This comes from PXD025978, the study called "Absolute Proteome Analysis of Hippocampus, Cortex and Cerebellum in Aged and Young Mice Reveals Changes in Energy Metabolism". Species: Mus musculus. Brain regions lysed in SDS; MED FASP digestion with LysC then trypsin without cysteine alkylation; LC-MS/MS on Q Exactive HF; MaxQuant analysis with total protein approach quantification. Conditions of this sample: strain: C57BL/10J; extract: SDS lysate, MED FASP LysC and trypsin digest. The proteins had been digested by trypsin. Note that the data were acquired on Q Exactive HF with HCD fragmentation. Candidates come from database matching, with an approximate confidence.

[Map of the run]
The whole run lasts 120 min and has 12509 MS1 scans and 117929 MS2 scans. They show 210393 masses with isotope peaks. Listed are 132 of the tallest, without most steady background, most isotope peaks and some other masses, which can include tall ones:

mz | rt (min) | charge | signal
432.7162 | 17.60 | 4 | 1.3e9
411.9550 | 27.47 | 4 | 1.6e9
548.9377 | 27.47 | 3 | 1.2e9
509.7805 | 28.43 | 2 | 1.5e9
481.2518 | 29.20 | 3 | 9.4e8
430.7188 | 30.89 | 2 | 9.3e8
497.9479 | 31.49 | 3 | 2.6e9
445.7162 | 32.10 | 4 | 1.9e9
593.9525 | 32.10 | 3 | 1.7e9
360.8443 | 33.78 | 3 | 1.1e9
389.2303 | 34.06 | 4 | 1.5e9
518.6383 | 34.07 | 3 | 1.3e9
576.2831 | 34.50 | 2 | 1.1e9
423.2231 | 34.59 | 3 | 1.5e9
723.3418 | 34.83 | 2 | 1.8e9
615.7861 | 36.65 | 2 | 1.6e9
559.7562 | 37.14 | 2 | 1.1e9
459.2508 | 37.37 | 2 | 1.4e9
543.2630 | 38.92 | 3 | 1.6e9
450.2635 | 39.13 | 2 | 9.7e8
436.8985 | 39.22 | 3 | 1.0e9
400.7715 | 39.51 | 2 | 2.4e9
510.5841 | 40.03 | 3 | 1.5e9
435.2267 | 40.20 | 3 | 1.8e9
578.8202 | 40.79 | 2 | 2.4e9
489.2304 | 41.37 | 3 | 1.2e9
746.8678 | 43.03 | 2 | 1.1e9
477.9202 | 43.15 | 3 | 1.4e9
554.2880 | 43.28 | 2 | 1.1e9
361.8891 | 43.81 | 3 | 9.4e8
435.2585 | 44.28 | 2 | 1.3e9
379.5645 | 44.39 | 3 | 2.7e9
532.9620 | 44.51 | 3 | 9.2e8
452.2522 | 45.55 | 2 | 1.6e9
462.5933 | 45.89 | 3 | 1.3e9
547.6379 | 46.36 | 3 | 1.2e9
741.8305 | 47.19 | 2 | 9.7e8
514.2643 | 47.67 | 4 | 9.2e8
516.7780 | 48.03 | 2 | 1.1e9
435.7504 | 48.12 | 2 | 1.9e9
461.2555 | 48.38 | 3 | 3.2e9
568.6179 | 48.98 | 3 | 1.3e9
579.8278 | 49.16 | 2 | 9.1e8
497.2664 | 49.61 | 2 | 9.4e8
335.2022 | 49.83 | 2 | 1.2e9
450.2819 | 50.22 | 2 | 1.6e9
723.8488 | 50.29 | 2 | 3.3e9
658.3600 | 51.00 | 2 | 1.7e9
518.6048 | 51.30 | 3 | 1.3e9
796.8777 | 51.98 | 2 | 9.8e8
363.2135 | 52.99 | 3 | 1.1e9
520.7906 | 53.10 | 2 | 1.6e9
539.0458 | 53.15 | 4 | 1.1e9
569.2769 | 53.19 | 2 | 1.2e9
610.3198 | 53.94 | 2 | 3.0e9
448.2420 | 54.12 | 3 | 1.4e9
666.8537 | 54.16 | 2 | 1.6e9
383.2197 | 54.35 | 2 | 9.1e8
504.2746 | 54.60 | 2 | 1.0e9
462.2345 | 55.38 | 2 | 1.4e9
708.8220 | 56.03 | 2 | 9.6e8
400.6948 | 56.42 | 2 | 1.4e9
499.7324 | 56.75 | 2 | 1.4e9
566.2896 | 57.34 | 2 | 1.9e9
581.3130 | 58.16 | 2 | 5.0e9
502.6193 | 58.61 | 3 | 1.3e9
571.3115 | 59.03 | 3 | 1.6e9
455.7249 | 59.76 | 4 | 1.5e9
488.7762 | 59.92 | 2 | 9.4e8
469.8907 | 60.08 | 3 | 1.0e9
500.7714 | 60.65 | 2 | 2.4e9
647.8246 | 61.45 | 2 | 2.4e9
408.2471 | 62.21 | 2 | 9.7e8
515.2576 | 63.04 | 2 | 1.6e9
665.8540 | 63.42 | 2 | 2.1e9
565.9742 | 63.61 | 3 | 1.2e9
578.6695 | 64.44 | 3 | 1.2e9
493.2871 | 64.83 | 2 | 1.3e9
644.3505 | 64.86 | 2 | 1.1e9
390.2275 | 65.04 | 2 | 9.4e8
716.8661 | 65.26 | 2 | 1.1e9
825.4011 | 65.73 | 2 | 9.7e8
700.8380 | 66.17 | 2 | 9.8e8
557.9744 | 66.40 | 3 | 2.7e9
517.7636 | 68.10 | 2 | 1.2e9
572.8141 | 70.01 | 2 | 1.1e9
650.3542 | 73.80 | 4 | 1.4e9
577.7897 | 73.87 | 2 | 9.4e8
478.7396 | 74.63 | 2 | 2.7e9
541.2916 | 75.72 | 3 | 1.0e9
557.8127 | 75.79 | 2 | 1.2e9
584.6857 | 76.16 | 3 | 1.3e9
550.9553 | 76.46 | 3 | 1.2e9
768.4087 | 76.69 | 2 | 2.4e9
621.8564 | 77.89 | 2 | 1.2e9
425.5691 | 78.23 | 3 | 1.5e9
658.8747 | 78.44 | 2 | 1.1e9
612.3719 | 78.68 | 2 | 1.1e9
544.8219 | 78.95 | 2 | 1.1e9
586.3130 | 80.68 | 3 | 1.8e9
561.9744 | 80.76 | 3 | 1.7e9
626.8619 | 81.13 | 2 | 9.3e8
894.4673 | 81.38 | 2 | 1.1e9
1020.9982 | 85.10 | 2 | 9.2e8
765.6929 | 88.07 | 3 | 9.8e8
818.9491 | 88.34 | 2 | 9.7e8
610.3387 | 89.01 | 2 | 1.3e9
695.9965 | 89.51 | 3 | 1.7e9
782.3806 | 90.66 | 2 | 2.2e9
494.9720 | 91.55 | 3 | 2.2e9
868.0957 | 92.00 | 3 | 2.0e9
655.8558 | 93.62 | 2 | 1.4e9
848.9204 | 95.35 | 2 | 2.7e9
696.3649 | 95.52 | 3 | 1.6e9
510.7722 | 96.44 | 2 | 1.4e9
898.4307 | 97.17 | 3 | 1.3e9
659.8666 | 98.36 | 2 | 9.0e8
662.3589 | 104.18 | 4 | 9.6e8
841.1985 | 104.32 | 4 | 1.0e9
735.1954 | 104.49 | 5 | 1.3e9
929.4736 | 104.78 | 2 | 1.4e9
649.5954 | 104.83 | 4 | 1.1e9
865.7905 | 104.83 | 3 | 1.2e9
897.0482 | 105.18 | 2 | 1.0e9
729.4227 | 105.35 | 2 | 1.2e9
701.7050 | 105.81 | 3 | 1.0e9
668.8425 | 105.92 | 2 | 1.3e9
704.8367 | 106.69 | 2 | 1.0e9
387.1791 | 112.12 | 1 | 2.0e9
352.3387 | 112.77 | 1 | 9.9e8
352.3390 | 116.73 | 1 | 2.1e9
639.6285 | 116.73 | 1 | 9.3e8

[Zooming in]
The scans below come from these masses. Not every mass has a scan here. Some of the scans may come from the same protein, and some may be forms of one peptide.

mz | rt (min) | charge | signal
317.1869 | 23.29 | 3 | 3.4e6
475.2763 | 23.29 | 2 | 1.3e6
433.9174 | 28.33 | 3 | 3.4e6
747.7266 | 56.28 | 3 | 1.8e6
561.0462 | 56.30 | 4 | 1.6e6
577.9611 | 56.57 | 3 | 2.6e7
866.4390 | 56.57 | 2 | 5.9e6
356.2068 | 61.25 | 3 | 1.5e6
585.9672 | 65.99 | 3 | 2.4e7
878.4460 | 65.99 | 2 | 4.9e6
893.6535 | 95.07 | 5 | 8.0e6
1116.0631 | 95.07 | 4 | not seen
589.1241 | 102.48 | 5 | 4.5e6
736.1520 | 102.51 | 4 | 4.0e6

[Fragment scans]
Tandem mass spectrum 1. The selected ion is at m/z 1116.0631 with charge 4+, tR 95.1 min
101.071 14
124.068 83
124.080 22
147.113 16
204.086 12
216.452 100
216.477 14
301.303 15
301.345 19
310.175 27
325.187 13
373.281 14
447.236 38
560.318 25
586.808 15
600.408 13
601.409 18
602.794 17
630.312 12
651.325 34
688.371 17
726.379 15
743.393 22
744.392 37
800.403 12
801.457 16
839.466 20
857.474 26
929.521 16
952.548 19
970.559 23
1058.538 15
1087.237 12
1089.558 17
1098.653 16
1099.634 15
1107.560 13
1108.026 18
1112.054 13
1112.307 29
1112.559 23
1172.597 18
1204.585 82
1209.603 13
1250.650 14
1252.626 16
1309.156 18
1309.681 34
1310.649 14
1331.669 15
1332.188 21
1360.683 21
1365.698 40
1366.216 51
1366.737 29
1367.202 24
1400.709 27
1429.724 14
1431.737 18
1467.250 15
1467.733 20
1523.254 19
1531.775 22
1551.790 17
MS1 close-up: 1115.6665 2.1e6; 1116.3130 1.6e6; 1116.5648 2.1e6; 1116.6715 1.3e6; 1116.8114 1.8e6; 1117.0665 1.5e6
Sequences that fit: {"IARLYLEDDDPVQAEAYINRASLLQNESTNEQLQIHYK": "99%"}
Protein: COP9 signalosome complex subunit 4 (Cops4, O88544)
Ion assignments: 101.071 -> imm Q, 147.113 -> y1, 310.175 -> y2, 325.187 -> int PVQ, 447.236 -> y3, 560.318 -> y4, 586.808 -> y9^2, 602.794 -> b10^2, 651.325 -> b11^2, 688.371 -> y5, 800.403 -> b14^2, 801.457 -> y6, 929.521 -> y7, 1058.538 -> y18^2, 1089.558 -> b9, 1172.597 -> y9, 1204.585 -> b10, 1252.626 -> b22^2, 1309.156 -> b23^2, 1331.669 -> y22^2, 1360.683 -> y11, 1365.698 -> b24^2, 1367.202 -> y23^2, 1400.709 -> b12, 1429.724 -> b25^2, 1431.737 -> y24^2, 1467.250 -> y25^2

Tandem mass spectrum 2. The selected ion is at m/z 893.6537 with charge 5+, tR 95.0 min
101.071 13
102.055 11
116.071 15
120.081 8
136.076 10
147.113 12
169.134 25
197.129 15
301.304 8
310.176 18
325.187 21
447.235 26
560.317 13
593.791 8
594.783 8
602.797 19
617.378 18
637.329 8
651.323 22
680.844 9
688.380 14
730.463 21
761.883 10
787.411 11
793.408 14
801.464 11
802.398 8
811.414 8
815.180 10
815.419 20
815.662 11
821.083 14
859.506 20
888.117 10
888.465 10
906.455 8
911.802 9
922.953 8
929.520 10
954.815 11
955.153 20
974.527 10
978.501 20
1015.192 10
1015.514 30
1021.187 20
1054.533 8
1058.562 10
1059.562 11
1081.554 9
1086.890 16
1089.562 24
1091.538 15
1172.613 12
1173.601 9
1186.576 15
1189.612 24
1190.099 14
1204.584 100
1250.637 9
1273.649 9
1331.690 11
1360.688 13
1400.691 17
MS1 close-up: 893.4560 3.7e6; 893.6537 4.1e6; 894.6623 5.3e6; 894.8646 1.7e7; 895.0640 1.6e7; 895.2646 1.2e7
Sequences that fit: {"IARLYLEDDDPVQAEAYINRASLLQNESTNEQLQIHYK picked at isotope +3": "95%"}
Protein: COP9 signalosome complex subunit 4 (Cops4, O88544)
Ion assignments: 101.071 -> imm Q, 102.055 -> imm E, 136.076 -> imm Y, 147.113 -> y1, 169.134 -> int PV-28, 197.129 -> int PV, 310.176 -> y2, 325.187 -> int PVQ, 447.235 -> y3, 560.317 -> y4, 593.791 -> b10-18^2, 602.797 -> b10^2, 617.378 -> b5, 637.329 -> y10^2, 651.323 -> b11^2, 680.844 -> y11^2, 688.380 -> y5, 730.463 -> b6, 801.464 -> y6, 802.398 -> y13^2, 859.506 -> b7, 888.117 -> y22^3, 911.802 -> y23^3, 922.953 -> y15^2, 929.520 -> y7, 954.815 -> y24^3, 955.153 -> y24^3+i, 974.527 -> b8, 978.501 -> y25^3, 1021.187 -> y26^3, 1058.562 -> y8, 1059.562 -> y8+i, 1089.562 -> b9, 1172.613 -> y9, 1173.601 -> b20^2, 1186.576 -> b10-18, 1204.584 -> b10, 1273.649 -> y10, 1331.690 -> y22^2, 1360.688 -> y11, 1400.691 -> b12

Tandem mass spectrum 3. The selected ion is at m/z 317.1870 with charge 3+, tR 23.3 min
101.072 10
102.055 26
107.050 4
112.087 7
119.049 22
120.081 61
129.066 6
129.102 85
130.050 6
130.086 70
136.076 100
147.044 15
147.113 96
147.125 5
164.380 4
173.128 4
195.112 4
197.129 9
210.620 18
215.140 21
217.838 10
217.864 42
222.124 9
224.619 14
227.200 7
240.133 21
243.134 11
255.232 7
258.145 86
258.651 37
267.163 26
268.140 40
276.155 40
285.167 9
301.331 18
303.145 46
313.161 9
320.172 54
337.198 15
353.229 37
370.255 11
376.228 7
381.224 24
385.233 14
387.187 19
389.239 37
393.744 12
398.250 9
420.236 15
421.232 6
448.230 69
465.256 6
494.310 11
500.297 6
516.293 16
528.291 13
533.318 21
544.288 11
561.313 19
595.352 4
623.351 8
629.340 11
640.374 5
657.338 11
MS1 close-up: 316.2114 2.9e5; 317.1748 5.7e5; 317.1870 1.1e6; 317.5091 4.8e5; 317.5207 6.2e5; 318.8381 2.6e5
Sequences that fit: {"YRQILEK": "99%"}
Protein: COP9 signalosome complex subunit 4 (Cops4, O88544)
Ion assignments: 101.072 -> imm Q, 102.055 -> imm E, 112.087 -> imm R-17, 129.102 -> y1-18, 130.086 -> y1-17, 136.076 -> imm Y, 147.113 -> y1, 215.140 -> int LE-28, 224.619 -> b3^2, 243.134 -> int LE, 258.145 -> y2-18, 276.155 -> y2, 285.167 -> int RQ, 303.145 -> b2-17, 320.172 -> b2, 385.233 -> y6-17^2, 389.239 -> y3, 393.744 -> y6^2, 398.250 -> int RQI, 420.236 -> a3, 448.230 -> b3, 533.318 -> a4, 544.288 -> b4-17, 561.313 -> b4

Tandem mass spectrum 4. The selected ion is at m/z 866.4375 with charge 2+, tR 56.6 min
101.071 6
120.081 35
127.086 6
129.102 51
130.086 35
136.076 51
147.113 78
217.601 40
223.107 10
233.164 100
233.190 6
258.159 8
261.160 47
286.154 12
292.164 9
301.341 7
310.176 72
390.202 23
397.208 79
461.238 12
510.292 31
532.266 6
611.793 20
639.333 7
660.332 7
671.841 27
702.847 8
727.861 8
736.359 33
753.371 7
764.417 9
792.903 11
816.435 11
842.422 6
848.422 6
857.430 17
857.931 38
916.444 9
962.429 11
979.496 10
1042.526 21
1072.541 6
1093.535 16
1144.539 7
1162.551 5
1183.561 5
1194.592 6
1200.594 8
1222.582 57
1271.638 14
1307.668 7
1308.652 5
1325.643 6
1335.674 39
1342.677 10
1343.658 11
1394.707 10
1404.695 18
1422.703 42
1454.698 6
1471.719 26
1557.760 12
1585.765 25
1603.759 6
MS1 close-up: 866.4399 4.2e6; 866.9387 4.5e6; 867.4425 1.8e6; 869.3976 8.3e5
Sequences that fit: {"FIEAAQRYNELSYK": "99%"}
Protein: COP9 signalosome complex subunit 4 (Cops4, O88544)
Ion assignments: 101.071 -> imm Q, 120.081 -> imm F, 129.102 -> y1-18, 130.086 -> y1-17, 136.076 -> imm Y, 147.113 -> y1, 233.164 -> a2, 261.160 -> b2, 292.164 -> y2-18, 310.176 -> y2, 390.202 -> b3, 397.208 -> y3, 461.238 -> b4, 510.292 -> y4, 611.793 -> b10^2, 639.333 -> y5, 660.332 -> b6, 671.841 -> y11^2, 702.847 -> b12-18^2, 736.359 -> y12^2, 753.371 -> y6, 792.903 -> y13^2, 816.435 -> b7, 857.430 -> parent-18^2, 857.931 -> parent-17^2, 916.444 -> y7, 979.496 -> b8, 1072.541 -> y8, 1093.535 -> b9, 1183.561 -> y9-17, 1194.592 -> a10, 1200.594 -> y9, 1222.582 -> b10, 1271.638 -> y10, 1307.668 -> a11, 1325.643 -> y11-17, 1335.674 -> b11, 1342.677 -> y11, 1394.707 -> a12, 1404.695 -> b12-18, 1422.703 -> b12, 1454.698 -> y12-17, 1471.719 -> y12, 1557.760 -> a13, 1585.765 -> b13

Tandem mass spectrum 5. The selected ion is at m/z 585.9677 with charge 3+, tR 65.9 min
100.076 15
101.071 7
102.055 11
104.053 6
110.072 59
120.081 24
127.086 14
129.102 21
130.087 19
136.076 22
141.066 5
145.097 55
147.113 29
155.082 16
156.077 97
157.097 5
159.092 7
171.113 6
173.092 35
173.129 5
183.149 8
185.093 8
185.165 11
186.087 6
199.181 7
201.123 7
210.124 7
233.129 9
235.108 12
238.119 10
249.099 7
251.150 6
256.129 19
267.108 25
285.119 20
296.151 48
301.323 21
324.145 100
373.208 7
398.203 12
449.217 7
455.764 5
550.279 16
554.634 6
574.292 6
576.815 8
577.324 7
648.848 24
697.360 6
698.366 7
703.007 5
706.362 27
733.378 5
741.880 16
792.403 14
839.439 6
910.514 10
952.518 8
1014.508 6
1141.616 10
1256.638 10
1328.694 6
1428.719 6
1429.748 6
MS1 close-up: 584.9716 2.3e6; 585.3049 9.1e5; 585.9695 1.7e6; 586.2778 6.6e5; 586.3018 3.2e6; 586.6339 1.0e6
Sequences that fit: {"ATTADGSSILDRAVIEH": "99%"}
Protein: COP9 signalosome complex subunit 4 (Cops4, O88544)
Ion assignments: 102.055 -> imm E, 110.072 -> imm H, 145.097 -> a2, 155.082 -> b2-18, 156.077 -> y1, 171.113 -> int AV, 173.092 -> b2, 173.129 -> int SI-28, 201.123 -> int SI, 256.129 -> b3-18, 267.108 -> y2-18, 285.119 -> y2, 398.203 -> y3, 648.848 -> y12^2, 697.360 -> y13-18^2, 706.362 -> y13^2, 741.880 -> y14^2, 792.403 -> y15^2, 839.439 -> y7, 952.518 -> y8

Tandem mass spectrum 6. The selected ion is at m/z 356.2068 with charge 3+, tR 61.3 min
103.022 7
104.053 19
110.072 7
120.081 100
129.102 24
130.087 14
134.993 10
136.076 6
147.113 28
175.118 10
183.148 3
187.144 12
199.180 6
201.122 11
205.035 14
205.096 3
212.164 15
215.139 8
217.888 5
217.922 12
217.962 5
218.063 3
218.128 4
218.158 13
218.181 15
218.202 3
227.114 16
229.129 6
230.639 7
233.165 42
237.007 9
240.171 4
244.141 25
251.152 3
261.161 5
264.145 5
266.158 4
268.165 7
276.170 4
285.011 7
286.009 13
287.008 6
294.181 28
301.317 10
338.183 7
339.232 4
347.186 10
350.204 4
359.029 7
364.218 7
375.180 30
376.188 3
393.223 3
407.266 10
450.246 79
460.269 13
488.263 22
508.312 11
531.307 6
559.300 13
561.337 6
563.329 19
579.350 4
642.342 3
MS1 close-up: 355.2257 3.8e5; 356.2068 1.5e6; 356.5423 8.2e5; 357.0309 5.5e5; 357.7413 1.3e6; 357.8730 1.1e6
Sequences that fit: {"SRMLATLFK": "99%"}
Protein: COP9 signalosome complex subunit 4 (Cops4, O88544)
Ion assignments: 104.053 -> imm M, 120.081 -> imm F, 129.102 -> y1-18, 130.087 -> y1-17, 147.113 -> y1, 187.144 -> int TL-28, 215.139 -> int TL, 227.114 -> b2-17, 233.165 -> int LF-28, 244.141 -> b2, 261.161 -> int LF, 276.170 -> y2-18, 294.181 -> y2, 347.186 -> a3, 350.204 -> parent-18^3, 375.180 -> b3, 407.266 -> y3, 460.269 -> a4, 488.263 -> b4, 508.312 -> y4, 531.307 -> a5, 559.300 -> b5, 561.337 -> y5-18, 579.350 -> y5, 642.342 -> b6-18

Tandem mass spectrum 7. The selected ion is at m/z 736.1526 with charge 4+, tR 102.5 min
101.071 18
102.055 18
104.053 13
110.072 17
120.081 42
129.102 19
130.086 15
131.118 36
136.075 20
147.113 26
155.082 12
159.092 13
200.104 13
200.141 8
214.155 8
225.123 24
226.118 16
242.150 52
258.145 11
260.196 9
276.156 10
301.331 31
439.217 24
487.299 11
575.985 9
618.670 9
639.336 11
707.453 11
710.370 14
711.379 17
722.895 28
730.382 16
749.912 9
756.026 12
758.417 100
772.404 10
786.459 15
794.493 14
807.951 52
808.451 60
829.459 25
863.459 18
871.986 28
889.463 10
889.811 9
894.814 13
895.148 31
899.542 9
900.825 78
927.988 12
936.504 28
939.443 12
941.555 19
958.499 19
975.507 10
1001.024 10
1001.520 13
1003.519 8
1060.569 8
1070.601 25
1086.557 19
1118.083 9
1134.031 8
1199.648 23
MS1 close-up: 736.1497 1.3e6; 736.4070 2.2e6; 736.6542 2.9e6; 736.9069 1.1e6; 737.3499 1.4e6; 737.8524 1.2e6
Sequences that fit: {"IQPRVISFEEQVASIRQHLASIYEK": "99%"}
Protein: COP9 signalosome complex subunit 4 (Cops4, O88544)
Ion assignments: 101.071 -> imm Q, 102.055 -> imm E, 110.072 -> imm H, 120.081 -> imm F, 129.102 -> y1-18, 130.086 -> y1-17, 136.075 -> imm Y, 147.113 -> y1, 214.155 -> a2, 225.123 -> b2-17, 226.118 -> int QP, 242.150 -> b2, 258.145 -> y2-18, 276.156 -> y2, 439.217 -> y3, 618.670 -> b16^3, 639.336 -> y5, 707.453 -> b6, 710.370 -> y6, 722.895 -> y12^2, 749.912 -> y13-17^2, 758.417 -> y13^2, 794.493 -> b7, 807.951 -> y14^2, 808.451 -> y14^2+i, 863.459 -> y15-17^2, 871.986 -> y15^2, 900.825 -> y23^3, 927.988 -> y16-17^2, 936.504 -> y16^2, 941.555 -> b8, 1001.024 -> y17^2, 1001.520 -> y17^2+i, 1070.601 -> b9, 1118.083 -> y19^2, 1199.648 -> b10

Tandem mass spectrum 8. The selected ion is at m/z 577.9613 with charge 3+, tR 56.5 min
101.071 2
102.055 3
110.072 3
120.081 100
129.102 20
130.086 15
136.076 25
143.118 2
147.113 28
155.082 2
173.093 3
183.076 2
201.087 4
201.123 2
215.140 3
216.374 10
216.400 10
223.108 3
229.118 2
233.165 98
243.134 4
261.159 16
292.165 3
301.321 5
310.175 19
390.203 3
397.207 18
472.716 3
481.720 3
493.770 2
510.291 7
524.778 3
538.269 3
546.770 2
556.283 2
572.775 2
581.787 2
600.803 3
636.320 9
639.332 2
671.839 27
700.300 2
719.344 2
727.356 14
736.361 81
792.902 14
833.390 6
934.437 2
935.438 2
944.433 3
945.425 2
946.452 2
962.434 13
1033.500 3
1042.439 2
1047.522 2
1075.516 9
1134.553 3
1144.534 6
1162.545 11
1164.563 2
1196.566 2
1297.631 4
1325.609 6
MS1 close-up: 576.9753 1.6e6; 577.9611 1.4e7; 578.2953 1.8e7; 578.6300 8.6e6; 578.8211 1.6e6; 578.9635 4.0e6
The same neutral mass as scan 4, at another charge and at about the same time. Shared peaks include that scan's y1, y2, y3, y4, y5, y11^2, y12^2 and y13^2.
Sequences that fit: {"FIEAAQRYNELSYK": "99%"}
Protein: COP9 signalosome complex subunit 4 (Cops4, O88544)
Ion assignments: 101.071 -> imm Q, 102.055 -> imm E, 120.081 -> imm F, 129.102 -> y1-18, 130.086 -> y1-17, 136.076 -> imm Y, 147.113 -> y1, 173.093 -> int EA-28, 183.076 -> int EA-18, 201.087 -> int EA, 201.123 -> int LS, 215.140 -> int IE-28, 233.165 -> a2, 243.134 -> int IE, 261.159 -> b2, 292.165 -> y2-18, 310.175 -> y2, 390.203 -> b3, 397.207 -> y3, 510.291 -> y4, 538.269 -> b9-18^2, 600.803 -> y9^2, 636.320 -> y10^2, 639.332 -> y5, 671.839 -> y11^2, 727.356 -> y12-18^2, 736.361 -> y12^2, 792.902 -> y13^2

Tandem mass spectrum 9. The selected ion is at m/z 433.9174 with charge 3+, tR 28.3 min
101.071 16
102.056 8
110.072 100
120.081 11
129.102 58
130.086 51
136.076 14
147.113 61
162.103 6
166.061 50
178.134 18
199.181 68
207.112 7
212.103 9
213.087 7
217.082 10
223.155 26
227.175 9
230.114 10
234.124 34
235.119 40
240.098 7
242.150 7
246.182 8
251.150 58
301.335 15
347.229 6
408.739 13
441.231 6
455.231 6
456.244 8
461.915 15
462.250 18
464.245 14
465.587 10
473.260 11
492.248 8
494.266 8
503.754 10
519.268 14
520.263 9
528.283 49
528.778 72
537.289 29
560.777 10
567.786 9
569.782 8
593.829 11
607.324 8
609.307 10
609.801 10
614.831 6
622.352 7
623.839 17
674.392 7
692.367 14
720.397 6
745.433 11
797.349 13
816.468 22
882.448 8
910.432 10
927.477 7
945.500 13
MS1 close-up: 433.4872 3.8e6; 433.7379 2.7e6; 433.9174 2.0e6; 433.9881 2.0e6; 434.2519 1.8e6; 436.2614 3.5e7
Sequences that fit: {"LIQEAAGRSNLK": "99%"}
Protein: Retinal dehydrogenase 2 (Aldh1a2, Q62148)
Ion assignments: 101.071 -> imm Q, 102.056 -> imm E, 129.102 -> y1-18, 130.086 -> y1-17, 147.113 -> y1, 199.181 -> a2, 227.175 -> b2, 408.739 -> y8^2, 473.260 -> y9^2, 528.283 -> y10-18^2, 528.778 -> y10-17^2, 537.289 -> y10^2, 593.829 -> y11^2, 674.392 -> y6, 745.433 -> y7, 816.468 -> y8, 945.500 -> y9

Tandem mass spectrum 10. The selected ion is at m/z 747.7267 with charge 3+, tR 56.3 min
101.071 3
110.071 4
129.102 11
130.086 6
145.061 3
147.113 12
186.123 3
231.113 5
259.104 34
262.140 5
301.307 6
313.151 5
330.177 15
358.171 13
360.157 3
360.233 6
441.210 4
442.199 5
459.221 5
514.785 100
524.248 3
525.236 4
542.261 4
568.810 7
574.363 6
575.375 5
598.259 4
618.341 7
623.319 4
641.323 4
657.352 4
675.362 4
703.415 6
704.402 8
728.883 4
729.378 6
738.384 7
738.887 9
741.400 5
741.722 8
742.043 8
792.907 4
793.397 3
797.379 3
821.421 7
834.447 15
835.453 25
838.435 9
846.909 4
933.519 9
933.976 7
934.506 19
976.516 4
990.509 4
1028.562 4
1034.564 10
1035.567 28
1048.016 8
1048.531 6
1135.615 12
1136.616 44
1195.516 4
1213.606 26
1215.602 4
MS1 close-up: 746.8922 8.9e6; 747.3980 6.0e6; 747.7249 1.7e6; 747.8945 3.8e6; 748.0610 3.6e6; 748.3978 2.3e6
Sequences that fit: {"RRIVGSPFDPTTEQGPQIDK": "90%"}
Protein: Retinal dehydrogenase 2 (Aldh1a2, Q62148)
Ion assignments: 101.071 -> imm Q, 129.102 -> y1-18, 130.086 -> y1-17, 147.113 -> y1, 262.140 -> y2, 360.157 -> int PFD, 514.785 -> b9^2, 657.352 -> y6, 728.883 -> b13^2, 729.378 -> b13^2+i, 741.722 -> parent-18^3, 742.043 -> parent-17^3, 792.907 -> b14^2, 821.421 -> b15^2, 933.976 -> b17^2, 990.509 -> b18^2, 1028.562 -> b9, 1213.606 -> y11

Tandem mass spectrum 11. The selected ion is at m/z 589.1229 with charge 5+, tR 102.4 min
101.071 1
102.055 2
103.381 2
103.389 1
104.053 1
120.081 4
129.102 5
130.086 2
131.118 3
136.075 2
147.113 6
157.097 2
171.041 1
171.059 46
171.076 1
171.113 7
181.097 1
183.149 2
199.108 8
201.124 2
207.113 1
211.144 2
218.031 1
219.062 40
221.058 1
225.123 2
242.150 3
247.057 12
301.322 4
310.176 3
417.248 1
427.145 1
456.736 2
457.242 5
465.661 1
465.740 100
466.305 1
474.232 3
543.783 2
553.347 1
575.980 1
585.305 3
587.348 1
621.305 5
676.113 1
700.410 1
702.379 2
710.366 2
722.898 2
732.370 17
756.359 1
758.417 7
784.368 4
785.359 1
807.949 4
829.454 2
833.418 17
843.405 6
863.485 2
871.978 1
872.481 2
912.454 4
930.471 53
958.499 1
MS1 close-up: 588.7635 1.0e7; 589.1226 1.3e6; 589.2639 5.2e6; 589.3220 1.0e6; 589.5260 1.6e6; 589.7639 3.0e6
The same neutral mass as scan 7, at another charge and at about the same time. Shared peaks include scan 7's b2, y1, y6, y12^2, y13^2, y14^2 and y15^2.
Sequences that fit: {"IQPRVISFEEQVASIRQHLASIYEK": "90%"}
Protein: COP9 signalosome complex subunit 4 (Cops4, O88544)
Ion assignments: 101.071 -> imm Q, 102.055 -> imm E, 120.081 -> imm F, 129.102 -> y1-18, 130.086 -> y1-17, 136.075 -> imm Y, 147.113 -> y1, 225.123 -> b2-17, 242.150 -> b2, 710.366 -> y6, 722.898 -> y12^2, 758.417 -> y13^2, 807.949 -> y14^2, 871.978 -> y15^2, 872.481 -> y15^2+i

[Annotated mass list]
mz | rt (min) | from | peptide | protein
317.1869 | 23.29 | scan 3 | YRQILEK | Cops4
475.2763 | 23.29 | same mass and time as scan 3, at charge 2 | YRQILEK | Cops4
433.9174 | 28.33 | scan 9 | LIQEAAGRSNLK | Aldh1a2
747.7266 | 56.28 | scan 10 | RRIVGSPFDPTTEQGPQIDK | Aldh1a2
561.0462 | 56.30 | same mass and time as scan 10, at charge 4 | RRIVGSPFDPTTEQGPQIDK | Aldh1a2
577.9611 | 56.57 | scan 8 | FIEAAQRYNELSYK | Cops4
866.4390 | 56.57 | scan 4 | FIEAAQRYNELSYK | Cops4
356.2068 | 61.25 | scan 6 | SRMLATLFK | Cops4
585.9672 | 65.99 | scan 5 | ATTADGSSILDRAVIEH | Cops4
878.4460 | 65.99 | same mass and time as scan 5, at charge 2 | ATTADGSSILDRAVIEH | Cops4
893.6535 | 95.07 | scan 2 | IARLYLEDDDPVQAEAYINRASLLQNESTNEQLQIHYK picked at isotope +3 | Cops4
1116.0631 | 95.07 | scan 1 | IARLYLEDDDPVQAEAYINRASLLQNESTNEQLQIHYK | Cops4
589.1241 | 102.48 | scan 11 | IQPRVISFEEQVASIRQHLASIYEK | Cops4
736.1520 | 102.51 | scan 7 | IQPRVISFEEQVASIRQHLASIYEK | Cops4

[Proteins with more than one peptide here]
- Scans 1, 2, 3, 4, 5, 6, 7, 8 and 11: 6 peptides of COP9 signalosome complex subunit 4 (Cops4, O88544). These scans cover residues 26-32, 92-116, 151-188, 201-214, 243-251 and 291-307 of its 406 residues.
- Scans 9 and 10: 2 peptides of Retinal dehydrogenase 2 (Aldh1a2, Q62148). These scans cover residues 270-281 and 346-365 of its 518 residues.